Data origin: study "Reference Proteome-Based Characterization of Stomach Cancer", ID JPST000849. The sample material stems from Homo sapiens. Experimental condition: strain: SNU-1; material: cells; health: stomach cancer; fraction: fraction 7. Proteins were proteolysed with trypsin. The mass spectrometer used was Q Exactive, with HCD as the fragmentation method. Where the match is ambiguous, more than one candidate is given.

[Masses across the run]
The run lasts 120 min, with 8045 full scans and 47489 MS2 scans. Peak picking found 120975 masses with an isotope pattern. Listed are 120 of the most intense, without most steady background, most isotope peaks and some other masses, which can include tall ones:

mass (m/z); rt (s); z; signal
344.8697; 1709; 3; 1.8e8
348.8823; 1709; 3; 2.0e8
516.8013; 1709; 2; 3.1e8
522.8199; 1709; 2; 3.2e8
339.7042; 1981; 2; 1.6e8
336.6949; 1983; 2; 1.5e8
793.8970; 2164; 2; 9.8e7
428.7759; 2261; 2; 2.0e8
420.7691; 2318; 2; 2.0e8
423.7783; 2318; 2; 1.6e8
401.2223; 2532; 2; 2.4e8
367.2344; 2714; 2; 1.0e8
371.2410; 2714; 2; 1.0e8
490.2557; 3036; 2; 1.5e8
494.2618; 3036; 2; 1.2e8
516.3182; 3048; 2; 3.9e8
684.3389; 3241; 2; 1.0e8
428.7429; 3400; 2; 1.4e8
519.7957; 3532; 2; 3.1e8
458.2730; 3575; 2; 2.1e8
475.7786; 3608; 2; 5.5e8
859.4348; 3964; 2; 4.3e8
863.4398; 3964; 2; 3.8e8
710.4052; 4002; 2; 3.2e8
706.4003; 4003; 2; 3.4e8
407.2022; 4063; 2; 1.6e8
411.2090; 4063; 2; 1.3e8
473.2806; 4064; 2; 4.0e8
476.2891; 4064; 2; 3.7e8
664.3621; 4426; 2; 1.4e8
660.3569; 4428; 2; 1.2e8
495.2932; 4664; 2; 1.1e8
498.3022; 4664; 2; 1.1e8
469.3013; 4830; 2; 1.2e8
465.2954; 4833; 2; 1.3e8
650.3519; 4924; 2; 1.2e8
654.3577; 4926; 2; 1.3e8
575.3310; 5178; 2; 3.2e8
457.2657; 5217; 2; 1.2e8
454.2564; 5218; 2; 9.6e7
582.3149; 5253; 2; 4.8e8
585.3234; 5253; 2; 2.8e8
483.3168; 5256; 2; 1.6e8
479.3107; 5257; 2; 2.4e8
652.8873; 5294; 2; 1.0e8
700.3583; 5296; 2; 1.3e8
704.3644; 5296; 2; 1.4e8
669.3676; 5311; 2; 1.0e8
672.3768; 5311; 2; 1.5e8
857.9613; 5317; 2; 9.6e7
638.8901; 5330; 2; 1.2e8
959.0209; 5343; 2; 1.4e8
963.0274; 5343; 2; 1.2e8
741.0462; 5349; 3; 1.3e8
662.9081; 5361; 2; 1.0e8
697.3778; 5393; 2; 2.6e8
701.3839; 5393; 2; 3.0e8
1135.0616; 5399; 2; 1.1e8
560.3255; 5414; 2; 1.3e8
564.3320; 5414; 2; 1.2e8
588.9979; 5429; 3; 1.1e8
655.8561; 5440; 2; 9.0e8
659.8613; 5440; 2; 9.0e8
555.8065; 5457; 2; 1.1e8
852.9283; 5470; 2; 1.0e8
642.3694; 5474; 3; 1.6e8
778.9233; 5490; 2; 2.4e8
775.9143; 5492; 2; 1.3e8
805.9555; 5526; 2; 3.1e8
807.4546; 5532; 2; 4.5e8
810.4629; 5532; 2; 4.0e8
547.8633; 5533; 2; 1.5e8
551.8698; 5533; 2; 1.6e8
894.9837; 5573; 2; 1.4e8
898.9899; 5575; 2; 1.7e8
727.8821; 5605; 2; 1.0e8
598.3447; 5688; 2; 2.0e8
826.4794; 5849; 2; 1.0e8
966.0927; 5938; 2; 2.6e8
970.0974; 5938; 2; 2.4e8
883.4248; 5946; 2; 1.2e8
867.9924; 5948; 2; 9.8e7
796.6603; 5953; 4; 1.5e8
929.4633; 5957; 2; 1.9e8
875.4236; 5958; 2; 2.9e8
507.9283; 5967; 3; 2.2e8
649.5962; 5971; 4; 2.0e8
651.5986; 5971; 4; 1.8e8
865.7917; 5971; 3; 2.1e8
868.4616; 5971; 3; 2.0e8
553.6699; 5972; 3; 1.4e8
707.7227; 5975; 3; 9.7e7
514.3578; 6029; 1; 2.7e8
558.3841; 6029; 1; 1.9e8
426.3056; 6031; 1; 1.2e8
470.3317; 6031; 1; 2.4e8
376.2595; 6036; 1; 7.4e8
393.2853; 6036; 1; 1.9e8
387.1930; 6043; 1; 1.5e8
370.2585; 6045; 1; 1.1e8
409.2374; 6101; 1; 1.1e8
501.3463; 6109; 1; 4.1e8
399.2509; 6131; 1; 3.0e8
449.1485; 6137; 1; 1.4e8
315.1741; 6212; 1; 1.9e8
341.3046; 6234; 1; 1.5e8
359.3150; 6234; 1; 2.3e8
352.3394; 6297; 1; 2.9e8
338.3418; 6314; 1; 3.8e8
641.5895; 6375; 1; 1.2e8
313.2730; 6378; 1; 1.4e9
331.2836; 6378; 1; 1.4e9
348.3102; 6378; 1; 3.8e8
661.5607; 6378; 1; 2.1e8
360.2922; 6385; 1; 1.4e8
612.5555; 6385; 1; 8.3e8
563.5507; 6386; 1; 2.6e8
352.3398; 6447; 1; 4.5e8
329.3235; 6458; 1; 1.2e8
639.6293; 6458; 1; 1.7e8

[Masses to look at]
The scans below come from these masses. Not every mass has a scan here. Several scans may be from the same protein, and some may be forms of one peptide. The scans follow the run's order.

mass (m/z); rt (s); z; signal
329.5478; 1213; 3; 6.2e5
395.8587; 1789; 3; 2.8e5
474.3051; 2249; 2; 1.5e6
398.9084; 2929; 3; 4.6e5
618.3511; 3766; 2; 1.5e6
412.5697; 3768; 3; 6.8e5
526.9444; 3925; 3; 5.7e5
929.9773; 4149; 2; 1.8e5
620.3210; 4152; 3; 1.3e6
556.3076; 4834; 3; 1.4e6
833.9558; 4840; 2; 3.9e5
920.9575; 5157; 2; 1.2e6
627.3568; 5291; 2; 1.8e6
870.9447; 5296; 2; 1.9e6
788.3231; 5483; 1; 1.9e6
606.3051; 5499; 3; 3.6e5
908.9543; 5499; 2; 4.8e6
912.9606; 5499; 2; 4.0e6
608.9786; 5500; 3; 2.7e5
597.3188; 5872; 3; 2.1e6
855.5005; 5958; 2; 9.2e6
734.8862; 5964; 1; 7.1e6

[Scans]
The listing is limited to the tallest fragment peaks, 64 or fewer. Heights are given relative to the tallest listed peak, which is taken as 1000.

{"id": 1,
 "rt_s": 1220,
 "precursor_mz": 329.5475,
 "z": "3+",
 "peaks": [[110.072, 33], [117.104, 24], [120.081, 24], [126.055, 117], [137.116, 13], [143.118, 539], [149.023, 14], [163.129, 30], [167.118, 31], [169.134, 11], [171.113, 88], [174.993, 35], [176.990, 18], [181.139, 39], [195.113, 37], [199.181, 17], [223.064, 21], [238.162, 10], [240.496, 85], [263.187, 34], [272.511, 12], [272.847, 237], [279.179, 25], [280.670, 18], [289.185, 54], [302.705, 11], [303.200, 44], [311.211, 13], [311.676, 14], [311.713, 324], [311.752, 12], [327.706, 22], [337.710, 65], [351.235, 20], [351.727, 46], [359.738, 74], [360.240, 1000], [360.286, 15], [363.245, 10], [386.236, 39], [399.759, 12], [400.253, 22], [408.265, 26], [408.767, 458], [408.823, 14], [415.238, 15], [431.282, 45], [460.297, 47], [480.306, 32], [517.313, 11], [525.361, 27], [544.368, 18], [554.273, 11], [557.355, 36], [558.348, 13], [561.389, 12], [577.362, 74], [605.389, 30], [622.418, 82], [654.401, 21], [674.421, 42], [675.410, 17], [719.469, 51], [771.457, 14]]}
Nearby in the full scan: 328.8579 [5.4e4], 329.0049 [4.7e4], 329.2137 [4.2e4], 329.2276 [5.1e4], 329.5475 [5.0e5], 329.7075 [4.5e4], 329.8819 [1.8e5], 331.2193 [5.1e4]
Peak assignments: no ion series assigned
Suggested sequence: not identified

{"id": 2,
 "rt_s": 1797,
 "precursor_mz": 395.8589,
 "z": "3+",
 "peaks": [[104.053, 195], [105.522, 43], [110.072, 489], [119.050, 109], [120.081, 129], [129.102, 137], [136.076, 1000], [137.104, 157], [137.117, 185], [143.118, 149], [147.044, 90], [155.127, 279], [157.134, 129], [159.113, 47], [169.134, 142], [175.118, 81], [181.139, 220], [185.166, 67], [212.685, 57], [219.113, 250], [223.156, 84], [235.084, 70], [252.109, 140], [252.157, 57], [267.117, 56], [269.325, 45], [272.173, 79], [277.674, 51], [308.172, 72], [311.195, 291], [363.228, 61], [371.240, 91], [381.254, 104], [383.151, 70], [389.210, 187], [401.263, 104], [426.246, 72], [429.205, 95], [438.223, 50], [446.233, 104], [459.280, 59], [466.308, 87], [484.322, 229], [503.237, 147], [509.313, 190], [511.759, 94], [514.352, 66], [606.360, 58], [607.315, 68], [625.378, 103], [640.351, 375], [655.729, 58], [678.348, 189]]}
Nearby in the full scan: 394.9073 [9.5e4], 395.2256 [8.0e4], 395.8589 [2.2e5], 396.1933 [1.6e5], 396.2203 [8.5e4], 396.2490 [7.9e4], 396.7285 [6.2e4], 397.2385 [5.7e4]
Peak assignments: 181.139 y1 | 381.254 y3 | 509.313 y4 | 640.351 y5 | 389.210 y6²⁺ | 446.233 y7²⁺ | 511.759 y8²⁺ | 503.237 y8-NH3²⁺ | 267.117 a2 | 252.109 internal NH | 383.151 internal MNH | 104.053 immonium M | 110.072 immonium H | 136.076 immonium Y
Suggested sequence: YMNHMQSLR(+6.02) - very high, 99%
Protein: E3 ubiquitin-protein ligase ARIH1 (ARIH1, Q9Y4X5)

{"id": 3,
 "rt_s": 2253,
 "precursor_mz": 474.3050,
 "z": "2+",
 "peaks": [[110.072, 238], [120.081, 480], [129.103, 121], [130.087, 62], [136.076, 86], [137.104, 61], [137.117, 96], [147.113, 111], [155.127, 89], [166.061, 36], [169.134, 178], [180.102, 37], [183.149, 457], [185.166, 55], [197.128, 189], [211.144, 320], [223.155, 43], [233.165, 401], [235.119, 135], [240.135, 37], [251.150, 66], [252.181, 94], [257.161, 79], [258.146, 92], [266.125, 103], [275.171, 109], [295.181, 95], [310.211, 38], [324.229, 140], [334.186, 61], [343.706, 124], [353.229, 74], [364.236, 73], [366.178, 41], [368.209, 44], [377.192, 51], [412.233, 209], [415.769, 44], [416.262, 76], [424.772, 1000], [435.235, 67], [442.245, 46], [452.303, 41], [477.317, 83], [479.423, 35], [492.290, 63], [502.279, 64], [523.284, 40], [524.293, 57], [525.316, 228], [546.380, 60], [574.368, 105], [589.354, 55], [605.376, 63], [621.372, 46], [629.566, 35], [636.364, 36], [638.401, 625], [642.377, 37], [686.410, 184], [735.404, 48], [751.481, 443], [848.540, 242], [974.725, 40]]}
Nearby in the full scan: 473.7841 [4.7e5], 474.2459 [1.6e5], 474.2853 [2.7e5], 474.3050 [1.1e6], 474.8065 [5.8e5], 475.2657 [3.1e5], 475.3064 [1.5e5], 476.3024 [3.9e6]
Peak assignments: 147.113 y1 | 275.171 y2 | 412.233 y3 | 525.316 y4 | 638.401 y5 | 751.481 y6 | 848.540 y7 | 424.772 y7²⁺ | 197.128 b2 | 310.211 b3 | 129.103 y1-H2O | 130.087 y1-NH3 | 257.161 y2-H2O | 258.146 y2-NH3 | 621.372 y5-NH3 | 416.262 y7-NH3²⁺ | 169.134 a2 | 183.149 internal PL-CO | 211.144 internal PL | 223.155 internal LH-CO | 251.150 internal LH | 266.125 internal HQ | 324.229 internal PLL | 364.236 internal LLH | 477.317 internal LLLH | 492.290 internal LLHQ | 110.072 immonium H
Suggested sequence: VPLLLHQK - very high, 99%
Protein: Transcription termination factor 2 (TTF2, Q9UNY4)

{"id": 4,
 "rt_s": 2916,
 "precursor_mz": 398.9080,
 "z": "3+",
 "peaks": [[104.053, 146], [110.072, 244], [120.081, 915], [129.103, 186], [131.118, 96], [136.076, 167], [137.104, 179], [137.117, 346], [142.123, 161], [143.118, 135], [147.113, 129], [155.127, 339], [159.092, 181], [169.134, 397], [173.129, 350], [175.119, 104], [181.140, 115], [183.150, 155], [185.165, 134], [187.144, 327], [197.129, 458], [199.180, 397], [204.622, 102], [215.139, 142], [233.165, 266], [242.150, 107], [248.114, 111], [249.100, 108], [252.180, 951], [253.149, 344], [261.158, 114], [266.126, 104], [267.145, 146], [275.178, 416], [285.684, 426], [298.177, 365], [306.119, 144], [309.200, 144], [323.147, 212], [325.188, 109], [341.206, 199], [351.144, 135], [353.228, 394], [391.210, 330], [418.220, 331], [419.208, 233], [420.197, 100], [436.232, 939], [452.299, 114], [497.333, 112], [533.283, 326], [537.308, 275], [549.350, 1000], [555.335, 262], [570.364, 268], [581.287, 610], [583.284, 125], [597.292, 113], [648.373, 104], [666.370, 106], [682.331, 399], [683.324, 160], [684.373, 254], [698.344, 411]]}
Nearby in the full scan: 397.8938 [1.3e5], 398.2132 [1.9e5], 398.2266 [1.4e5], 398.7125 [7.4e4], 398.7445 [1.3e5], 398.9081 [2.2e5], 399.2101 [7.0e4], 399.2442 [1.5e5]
Peak assignments: 155.127 y1 | 252.180 y2 | 353.228 y3 | 452.299 y4 | 549.350 y5 | 275.178 y5²⁺ | 266.126 b2 | 323.147 b3 | 436.232 b4 | 533.283 b5 | 267.145 b5²⁺ | 137.117 y1-H2O | 248.114 b2-H2O | 249.100 b2-NH3 | 306.119 b3-NH3 | 418.220 b4-H2O | 419.208 b4-NH3 | 298.177 internal PVT | 110.072 immonium H
Suggested sequence: QHGIPIPVTPK(+8.01) - very high, 99%
Protein: Argininosuccinate synthase (ASS1, P00966)

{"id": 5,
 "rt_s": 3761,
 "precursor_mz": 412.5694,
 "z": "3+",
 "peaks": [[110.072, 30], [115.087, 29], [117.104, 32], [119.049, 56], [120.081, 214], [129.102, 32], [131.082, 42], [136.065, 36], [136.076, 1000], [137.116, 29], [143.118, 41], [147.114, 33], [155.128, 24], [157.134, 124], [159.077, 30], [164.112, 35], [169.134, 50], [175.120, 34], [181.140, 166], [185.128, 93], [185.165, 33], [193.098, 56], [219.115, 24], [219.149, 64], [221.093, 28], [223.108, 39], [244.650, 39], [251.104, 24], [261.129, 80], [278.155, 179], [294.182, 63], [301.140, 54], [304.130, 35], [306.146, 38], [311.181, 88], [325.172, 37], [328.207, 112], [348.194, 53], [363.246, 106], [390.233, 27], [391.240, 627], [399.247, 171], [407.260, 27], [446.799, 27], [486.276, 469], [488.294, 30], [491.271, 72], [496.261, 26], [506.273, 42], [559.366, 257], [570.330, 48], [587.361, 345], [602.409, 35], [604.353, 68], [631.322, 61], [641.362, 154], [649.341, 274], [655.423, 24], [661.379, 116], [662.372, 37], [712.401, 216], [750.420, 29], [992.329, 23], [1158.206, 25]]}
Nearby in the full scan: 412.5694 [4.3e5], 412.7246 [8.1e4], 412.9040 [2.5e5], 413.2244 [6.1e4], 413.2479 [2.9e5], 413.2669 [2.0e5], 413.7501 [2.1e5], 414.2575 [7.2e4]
Peak assignments: 181.140 y1 | 328.207 y2 | 399.247 y3 | 486.276 y4 | 649.341 y5 | 325.172 y5²⁺ | 278.155 b2 | 391.240 b3 | 488.294 b4 | 244.650 b4²⁺ | 587.361 b5 | 294.182 b5²⁺ | 750.420 b6 | 164.112 y1-NH3 | 311.181 y2-NH3 | 631.322 y5-H2O | 261.129 b2-NH3 | 570.330 b5-NH3 | 363.246 a3 | 559.366 a5 | 131.082 internal SA-CO | 159.077 internal SA | 219.115 internal AF | 223.108 internal YS-CO | 251.104 internal YS | 306.146 internal SAF | 120.081 immonium F | 136.076 immonium Y
Suggested sequence: DR(+6.02)IPVYSAFR(+6.02) - very high, 99%
Protein: Endonuclease domain-containing 1 protein (ENDOD1, O94919)

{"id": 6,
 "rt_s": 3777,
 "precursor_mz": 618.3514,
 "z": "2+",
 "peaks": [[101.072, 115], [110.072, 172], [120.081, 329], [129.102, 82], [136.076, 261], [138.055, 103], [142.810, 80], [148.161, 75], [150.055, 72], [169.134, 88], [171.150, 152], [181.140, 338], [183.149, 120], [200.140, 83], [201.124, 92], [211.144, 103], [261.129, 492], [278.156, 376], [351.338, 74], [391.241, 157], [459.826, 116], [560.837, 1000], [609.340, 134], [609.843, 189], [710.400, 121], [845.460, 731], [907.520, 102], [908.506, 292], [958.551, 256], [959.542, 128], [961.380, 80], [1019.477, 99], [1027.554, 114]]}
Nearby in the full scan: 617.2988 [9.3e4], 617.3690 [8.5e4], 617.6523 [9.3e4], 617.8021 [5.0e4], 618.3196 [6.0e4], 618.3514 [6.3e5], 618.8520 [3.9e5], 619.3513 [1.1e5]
Same neutral mass as scan 5, at another charge and at about the same time. Recurring here: that scan's b2, b3 and y1.
Peak assignments: 181.140 y1 | 845.460 y7 | 958.551 y8 | 560.837 y9²⁺ | 278.156 b2 | 391.241 b3 | 908.506 b8 | 261.129 b2-NH3 | 609.340 p-H2O²⁺ | 609.843 p-NH3²⁺ | 183.149 internal IP-CO | 211.144 internal IP | 120.081 immonium F | 136.076 immonium Y
Suggested sequence: DR(+6.02)IPVYSAFR(+6.02) - very high, 99%
Protein: Endonuclease domain-containing 1 protein (ENDOD1, O94919)

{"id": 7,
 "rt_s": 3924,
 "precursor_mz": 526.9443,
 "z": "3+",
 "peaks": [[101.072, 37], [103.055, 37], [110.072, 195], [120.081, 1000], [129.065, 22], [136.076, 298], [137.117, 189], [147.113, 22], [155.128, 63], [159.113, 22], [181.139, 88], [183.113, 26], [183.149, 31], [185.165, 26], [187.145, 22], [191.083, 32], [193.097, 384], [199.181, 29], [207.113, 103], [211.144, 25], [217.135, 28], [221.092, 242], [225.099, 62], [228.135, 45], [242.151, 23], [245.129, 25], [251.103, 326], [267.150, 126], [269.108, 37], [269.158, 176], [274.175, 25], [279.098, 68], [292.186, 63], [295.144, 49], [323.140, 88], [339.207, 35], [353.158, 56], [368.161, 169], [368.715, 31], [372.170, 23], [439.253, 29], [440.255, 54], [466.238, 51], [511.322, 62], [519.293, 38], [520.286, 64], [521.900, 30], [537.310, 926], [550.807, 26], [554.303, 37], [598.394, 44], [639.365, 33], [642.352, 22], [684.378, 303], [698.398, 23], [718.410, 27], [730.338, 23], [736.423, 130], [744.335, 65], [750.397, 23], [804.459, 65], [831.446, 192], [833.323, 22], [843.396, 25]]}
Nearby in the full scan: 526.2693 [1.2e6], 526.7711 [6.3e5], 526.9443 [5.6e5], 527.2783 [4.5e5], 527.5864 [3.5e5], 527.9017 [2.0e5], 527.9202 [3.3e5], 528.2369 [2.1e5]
Peak assignments: 155.128 y1 | 292.186 y2 | 439.253 y3 | 639.365 y5 | 736.423 y6 | 368.715 y6²⁺ | 550.807 y9²⁺ | 279.098 b2 | 744.335 b6 | 843.396 b7 | 137.117 y1-H2O | 274.175 y2-H2O | 718.410 y6-H2O | 642.352 y11-NH3²⁺ | 251.103 a2 | 353.158 internal SHQ | 466.238 internal LSHQ | 101.072 immonium Q | 110.072 immonium H | 120.081 immonium F | 136.076 immonium Y
Suggested sequence: DYLSHQVPISFHK(+8.01) - high, 90%
Protein: Beta-1,3-glucosyltransferase (B3GLCT, Q6Y288)

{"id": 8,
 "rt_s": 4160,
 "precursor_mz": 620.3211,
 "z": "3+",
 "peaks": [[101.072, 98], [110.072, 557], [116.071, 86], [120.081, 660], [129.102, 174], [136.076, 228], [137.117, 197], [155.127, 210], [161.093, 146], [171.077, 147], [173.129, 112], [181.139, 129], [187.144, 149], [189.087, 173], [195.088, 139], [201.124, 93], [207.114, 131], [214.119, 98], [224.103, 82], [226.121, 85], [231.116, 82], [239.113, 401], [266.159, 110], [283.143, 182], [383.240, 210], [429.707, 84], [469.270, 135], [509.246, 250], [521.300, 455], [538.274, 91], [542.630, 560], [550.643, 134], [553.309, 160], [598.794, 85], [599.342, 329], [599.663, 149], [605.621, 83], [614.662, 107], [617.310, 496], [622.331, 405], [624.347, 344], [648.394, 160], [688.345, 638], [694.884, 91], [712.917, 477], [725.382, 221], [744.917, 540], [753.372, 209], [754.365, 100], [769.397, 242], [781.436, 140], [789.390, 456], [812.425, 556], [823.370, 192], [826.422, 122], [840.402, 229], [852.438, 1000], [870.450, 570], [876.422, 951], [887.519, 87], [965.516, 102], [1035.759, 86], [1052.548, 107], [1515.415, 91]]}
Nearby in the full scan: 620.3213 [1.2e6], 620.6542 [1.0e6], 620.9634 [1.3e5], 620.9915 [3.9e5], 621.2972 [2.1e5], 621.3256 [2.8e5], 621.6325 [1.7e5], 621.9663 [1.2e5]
Peak assignments: 155.127 y1 | 383.240 y3 | 617.310 y5 | 688.345 y6 | 789.390 y7 | 876.422 y8 | 214.119 b2 | 509.246 b5 | 622.331 b6 | 769.397 b7 | 870.450 b8 | 137.117 y1-H2O | 266.159 y2-H2O | 553.309 y5-CH4SO | 624.347 y6-CH4SO | 812.425 y8-CH4SO | 429.707 y8-H2O²⁺ | 852.438 b8-H2O | 965.516 b9-H2O | 1052.548 b10-H2O | 161.093 internal ST-CO | 171.077 internal ST-H2O | 173.129 internal IS-CO | 189.087 internal ST | 195.088 internal HG | 201.124 internal IS | 239.113 internal TH | 110.072 immonium H | 120.081 immonium F
Suggested sequence: VNTHGIFTISTASM(+15.99)VEK(+8.01) - very high, 99%
Protein: Heat shock protein 105 kDa (HSPH1, Q92598)

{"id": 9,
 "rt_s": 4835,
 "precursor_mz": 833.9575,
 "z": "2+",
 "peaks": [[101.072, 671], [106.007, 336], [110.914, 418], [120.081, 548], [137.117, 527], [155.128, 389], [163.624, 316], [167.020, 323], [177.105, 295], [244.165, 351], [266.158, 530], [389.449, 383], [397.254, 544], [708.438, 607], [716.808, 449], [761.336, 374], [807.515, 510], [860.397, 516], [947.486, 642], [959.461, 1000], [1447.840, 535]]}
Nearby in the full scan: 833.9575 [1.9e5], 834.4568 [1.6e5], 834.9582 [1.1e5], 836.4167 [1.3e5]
Peak assignments: 155.128 y1 | 397.254 y3 | 708.438 y6 | 807.515 y7 | 761.336 b7 | 860.397 b8 | 959.461 b9 | 137.117 y1-H2O | 266.158 y2-H2O | 177.105 a2 | 101.072 immonium Q | 120.081 immonium F
Suggested sequence: FGQYAGHVVPTILEK(+8.01) - high, 90%
Protein: Cytoskeleton-associated protein 5 (CKAP5, Q14008)

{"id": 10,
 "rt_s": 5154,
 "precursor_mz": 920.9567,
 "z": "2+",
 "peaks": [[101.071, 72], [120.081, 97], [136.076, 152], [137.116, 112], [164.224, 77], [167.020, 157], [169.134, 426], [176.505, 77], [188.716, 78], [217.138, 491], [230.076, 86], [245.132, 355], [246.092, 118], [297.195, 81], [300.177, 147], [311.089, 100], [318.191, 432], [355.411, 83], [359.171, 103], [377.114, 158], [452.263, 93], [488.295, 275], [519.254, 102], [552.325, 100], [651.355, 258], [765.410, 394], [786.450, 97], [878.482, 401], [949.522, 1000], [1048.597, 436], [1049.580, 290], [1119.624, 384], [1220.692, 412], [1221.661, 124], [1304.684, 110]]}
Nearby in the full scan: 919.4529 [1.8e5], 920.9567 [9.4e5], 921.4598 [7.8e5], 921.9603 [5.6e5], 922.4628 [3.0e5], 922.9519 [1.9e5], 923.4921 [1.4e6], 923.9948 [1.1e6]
Peak assignments: 318.191 y2 | 488.295 y4 | 651.355 y5 | 765.410 y6 | 878.482 y7 | 949.522 y8 | 1048.597 y9 | 1119.624 y10 | 1220.692 y11 | 245.132 b2 | 359.171 b3 | 137.116 y1-H2O | 217.138 a2 | 230.076 internal ND | 246.092 internal MN | 377.114 internal NDM(+15.99) | 136.076 immonium Y
Suggested sequence: LMNDM(+15.99)TAVALNYGIYK(+8.01) - very high, 99%
Protein: Heat shock protein 105 kDa (HSPH1, Q92598)

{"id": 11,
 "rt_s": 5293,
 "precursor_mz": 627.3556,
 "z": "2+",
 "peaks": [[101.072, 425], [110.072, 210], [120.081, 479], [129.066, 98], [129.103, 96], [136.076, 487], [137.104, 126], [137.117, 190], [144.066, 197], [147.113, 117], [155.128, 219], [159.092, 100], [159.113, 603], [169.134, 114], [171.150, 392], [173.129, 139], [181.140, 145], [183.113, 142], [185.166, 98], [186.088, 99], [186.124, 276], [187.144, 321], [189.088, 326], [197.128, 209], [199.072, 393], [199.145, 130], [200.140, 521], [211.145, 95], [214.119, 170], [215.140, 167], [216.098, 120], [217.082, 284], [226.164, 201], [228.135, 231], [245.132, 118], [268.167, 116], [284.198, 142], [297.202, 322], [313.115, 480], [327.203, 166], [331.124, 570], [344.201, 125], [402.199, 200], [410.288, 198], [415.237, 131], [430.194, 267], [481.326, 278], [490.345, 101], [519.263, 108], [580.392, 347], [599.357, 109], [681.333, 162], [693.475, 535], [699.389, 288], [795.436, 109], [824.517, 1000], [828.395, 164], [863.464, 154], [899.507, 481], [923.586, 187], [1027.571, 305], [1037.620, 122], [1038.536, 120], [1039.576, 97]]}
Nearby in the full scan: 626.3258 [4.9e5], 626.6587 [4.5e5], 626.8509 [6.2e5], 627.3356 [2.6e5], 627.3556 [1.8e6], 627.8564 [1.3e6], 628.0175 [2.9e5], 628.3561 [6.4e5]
Peak assignments: 155.128 y1 | 226.164 y2 | 297.202 y3 | 410.288 y4 | 481.326 y5 | 580.392 y6 | 693.475 y7 | 824.517 y8 | 923.586 y9 | 1037.620 y10 | 217.082 b2 | 331.124 b3 | 430.194 b4 | 137.117 y1-H2O | 199.072 b2-H2O | 313.115 b3-H2O | 189.088 a2 | 402.199 a4 | 284.198 internal LVA | 327.203 internal ALAA | 344.201 internal VML | 415.237 internal MLVA
Suggested sequence: DTNVMLVALAAK(+8.01) - very high, 99%
Protein: Cytoskeleton-associated protein 5 (CKAP5, Q14008)

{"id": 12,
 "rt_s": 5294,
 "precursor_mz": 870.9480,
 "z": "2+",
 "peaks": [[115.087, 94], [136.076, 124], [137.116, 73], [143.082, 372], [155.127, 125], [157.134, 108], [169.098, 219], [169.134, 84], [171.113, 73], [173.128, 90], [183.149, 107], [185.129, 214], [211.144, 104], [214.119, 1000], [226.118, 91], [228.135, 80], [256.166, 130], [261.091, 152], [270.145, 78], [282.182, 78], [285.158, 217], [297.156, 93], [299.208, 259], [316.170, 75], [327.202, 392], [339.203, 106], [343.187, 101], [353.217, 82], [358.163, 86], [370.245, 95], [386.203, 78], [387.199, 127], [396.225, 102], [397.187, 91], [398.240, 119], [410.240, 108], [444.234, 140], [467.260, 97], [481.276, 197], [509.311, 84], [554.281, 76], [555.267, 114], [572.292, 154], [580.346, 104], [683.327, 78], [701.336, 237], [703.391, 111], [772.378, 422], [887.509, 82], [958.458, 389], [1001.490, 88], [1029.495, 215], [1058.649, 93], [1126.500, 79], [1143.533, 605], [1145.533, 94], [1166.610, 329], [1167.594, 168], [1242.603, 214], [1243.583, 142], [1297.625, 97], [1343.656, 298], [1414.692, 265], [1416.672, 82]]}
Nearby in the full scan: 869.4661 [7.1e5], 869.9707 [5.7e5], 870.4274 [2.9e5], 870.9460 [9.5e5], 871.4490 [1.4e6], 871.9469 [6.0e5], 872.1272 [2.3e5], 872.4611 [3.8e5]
Peak assignments: 155.127 y1 | 343.187 y3 | 444.234 y4 | 572.292 y5 | 701.336 y6 | 772.378 y7 | 958.458 y8 | 1029.495 y9 | 1143.533 y10 | 1242.603 y11 | 1343.656 y12 | 1414.692 y13 | 143.082 b2 | 214.119 b3 | 327.202 b4 | 398.240 b5 | 137.116 y1-H2O | 554.281 y5-H2O | 555.267 y5-NH3 | 683.327 y6-H2O | 1126.500 y10-NH3 | 481.276 b6-H2O | 580.346 b7-H2O | 115.087 a2 | 299.208 a4 | 370.245 a5 | 157.134 internal AL-CO | 185.129 internal AL | 256.166 internal AAL | 285.158 internal VNA | 386.203 internal ATVN
Suggested sequence: AAALATVNAWAEQTGMK(+8.01) - very high, 99%
Protein: Cytoskeleton-associated protein 5 (CKAP5, Q14008)

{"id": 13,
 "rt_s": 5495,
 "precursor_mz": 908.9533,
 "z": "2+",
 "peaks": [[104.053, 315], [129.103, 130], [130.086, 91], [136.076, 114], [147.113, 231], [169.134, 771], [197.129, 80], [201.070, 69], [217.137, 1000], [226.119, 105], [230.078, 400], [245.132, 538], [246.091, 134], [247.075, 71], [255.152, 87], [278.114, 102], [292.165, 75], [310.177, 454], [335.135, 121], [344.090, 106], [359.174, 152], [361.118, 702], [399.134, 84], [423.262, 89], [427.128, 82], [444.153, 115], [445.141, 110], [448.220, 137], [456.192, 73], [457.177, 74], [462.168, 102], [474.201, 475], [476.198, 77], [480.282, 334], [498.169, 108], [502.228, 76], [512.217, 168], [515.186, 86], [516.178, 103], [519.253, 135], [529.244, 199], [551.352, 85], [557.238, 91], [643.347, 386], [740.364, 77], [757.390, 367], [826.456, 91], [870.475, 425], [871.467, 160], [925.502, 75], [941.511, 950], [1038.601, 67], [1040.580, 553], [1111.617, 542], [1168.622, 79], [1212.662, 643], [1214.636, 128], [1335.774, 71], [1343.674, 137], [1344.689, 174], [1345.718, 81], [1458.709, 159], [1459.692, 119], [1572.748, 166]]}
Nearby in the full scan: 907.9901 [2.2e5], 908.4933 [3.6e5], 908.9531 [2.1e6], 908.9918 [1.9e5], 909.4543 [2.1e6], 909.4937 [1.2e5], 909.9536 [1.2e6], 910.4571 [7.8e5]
Peak assignments: 147.113 y1 | 310.177 y2 | 423.262 y3 | 480.282 y4 | 643.347 y5 | 757.390 y6 | 870.475 y7 | 941.511 y8 | 1040.580 y9 | 1111.617 y10 | 1212.662 y11 | 245.132 b2 | 359.174 b3 | 474.201 b4 | 129.103 y1-H2O | 130.086 y1-NH3 | 292.165 y2-H2O | 740.364 y6-NH3 | 456.192 b4-H2O | 457.177 b4-NH3 | 217.137 a2 | 230.078 internal ND | 246.091 internal MN | 247.075 internal DM | 278.114 internal NY | 335.135 internal NYG | 361.118 internal MND | 448.220 internal LNYG | 462.168 internal NDMT | 104.053 immonium M | 136.076 immonium Y
Suggested sequence: LMNDMTAVALNYGIYK - very high, 99%
Protein: Heat shock protein 105 kDa (HSPH1, Q92598)

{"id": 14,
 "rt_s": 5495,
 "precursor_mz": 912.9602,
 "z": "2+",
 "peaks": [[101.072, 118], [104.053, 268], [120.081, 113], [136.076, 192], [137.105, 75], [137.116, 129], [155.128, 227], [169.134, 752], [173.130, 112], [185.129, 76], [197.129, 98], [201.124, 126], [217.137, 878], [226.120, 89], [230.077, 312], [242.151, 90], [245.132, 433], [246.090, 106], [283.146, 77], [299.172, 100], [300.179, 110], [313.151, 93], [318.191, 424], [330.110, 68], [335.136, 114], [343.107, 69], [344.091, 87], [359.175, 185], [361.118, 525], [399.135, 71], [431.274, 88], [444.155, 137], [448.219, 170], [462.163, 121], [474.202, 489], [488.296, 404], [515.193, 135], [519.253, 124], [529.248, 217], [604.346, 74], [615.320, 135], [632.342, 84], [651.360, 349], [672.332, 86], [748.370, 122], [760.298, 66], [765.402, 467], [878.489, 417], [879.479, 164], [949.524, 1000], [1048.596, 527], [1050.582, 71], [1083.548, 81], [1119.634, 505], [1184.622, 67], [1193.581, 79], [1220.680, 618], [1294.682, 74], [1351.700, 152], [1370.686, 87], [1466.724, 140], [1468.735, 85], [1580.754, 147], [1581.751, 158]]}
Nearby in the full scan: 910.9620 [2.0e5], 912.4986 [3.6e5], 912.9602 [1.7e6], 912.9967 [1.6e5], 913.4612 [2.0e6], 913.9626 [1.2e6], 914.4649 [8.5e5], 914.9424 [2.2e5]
Against scan 13, this peptide measures about 8.01 Da heavier. Shared peaks include scan 13's b2, b3 and b4. Moved by the same mass: scan 13's y1 to 155.128, y2 to 318.191, y3 to 431.274, y4 to 488.296, y5 to 651.360.
Peak assignments: 155.128 y1 | 318.191 y2 | 431.274 y3 | 488.296 y4 | 651.360 y5 | 765.402 y6 | 878.489 y7 | 949.524 y8 | 1048.596 y9 | 1119.634 y10 | 1220.680 y11 | 245.132 b2 | 359.175 b3 | 474.202 b4 | 137.116 y1-H2O | 300.179 y2-H2O | 748.370 y6-NH3 | 760.298 b7-NH3 | 217.137 a2 | 185.129 internal AL | 230.077 internal ND | 242.151 internal AVA | 246.090 internal MN | 299.172 internal ALN | 335.136 internal NYG | 361.118 internal MND | 448.219 internal LNYG | 462.163 internal NDMT | 104.053 immonium M | 136.076 immonium Y
Suggested sequence: LMNDMTAVALNYGIYK(+8.01) - very high, 99%
Protein: Heat shock protein 105 kDa (HSPH1, Q92598)

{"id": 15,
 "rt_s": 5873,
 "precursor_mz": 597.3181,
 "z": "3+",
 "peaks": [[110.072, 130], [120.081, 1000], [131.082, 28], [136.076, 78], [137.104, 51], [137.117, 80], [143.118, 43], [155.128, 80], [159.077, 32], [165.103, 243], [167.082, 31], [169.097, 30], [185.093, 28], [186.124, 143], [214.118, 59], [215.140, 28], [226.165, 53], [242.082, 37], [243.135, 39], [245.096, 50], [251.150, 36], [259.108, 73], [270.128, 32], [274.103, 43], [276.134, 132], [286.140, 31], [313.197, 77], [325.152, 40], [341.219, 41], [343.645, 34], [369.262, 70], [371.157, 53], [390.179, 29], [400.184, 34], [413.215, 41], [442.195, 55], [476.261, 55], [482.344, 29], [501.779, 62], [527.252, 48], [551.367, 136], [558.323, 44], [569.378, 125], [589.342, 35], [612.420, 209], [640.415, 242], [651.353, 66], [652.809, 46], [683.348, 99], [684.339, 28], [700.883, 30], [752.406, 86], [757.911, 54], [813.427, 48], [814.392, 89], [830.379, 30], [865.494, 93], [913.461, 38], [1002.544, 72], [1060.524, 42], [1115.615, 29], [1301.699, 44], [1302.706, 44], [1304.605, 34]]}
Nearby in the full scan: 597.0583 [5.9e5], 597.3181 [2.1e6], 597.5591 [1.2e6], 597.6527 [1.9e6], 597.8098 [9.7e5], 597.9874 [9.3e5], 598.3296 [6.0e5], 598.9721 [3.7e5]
Peak assignments: 155.128 y1 | 226.165 y2 | 313.197 y3 | 476.261 y4 | 589.342 y5 | 752.406 y6 | 865.494 y7 | 1002.544 y8 | 501.779 y8²⁺ | 558.323 y9²⁺ | 1301.699 y11 | 651.353 y11²⁺ | 700.883 y12²⁺ | 757.911 y13²⁺ | 276.134 b2 | 390.179 b3 | 137.117 y1-H2O | 813.427 y14-NH3²⁺ | 259.108 b2-NH3 | 131.082 internal SA-CO | 159.077 internal SA | 186.124 internal NV-CO | 214.118 internal NV | 251.150 internal LH | 286.140 internal VAD | 400.184 internal NVAD | 413.215 internal QNVA | 527.252 internal YLYS | 110.072 immonium H | 120.081 immonium F | 136.076 immonium Y | 1302.706 y11 M+1
Suggested sequence: FQNVADLHLYLYSAK(+8.01) - very high, 99%
Protein: Glycine--tRNA ligase (GARS1, P41250)

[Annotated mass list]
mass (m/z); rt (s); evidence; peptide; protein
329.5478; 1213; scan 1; unassigned; -
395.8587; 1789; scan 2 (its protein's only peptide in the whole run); YMNHMQSLR(+6.02); ARIH1 (rests on one peptide)
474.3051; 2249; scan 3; VPLLLHQK; TTF2
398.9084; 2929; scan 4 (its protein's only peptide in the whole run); QHGIPIPVTPK(+8.01); ASS1 (rests on one peptide)
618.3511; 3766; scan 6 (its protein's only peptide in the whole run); DR(+6.02)IPVYSAFR(+6.02); ENDOD1 (rests on one peptide)
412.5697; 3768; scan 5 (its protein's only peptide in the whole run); DR(+6.02)IPVYSAFR(+6.02); ENDOD1 (rests on one peptide)
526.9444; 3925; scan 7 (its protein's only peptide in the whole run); DYLSHQVPISFHK(+8.01); B3GLCT (rests on one peptide)
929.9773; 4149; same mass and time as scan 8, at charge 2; VNTHGIFTISTASM(+15.99)VEK(+8.01); HSPH1
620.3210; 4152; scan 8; VNTHGIFTISTASM(+15.99)VEK(+8.01); HSPH1
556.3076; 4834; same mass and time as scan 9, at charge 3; FGQYAGHVVPTILEK(+8.01); CKAP5
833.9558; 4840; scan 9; FGQYAGHVVPTILEK(+8.01); CKAP5
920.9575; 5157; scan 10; LMNDM(+15.99)TAVALNYGIYK(+8.01); HSPH1
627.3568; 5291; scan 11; DTNVMLVALAAK(+8.01); CKAP5
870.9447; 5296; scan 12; AAALATVNAWAEQTGMK(+8.01); CKAP5
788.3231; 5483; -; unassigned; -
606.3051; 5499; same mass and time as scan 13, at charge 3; LMNDMTAVALNYGIYK; HSPH1
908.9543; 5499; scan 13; LMNDMTAVALNYGIYK; HSPH1
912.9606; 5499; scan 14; LMNDMTAVALNYGIYK(+8.01); HSPH1
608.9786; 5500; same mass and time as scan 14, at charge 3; LMNDMTAVALNYGIYK(+8.01); HSPH1
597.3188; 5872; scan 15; FQNVADLHLYLYSAK(+8.01); GARS1
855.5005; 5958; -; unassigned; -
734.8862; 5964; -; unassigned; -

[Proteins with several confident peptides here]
- Scans 8, 10, 13 and 14: 2 peptides of Heat shock protein 105 kDa (HSPH1, Q92598). These scans cover residues 170-185 and 484-500 of its 858 residues.
- Scans 9, 11 and 12: 3 peptides of Cytoskeleton-associated protein 5 (CKAP5, Q14008). These scans cover residues 331-342, 355-369 and 959-975 of its 2032 residues.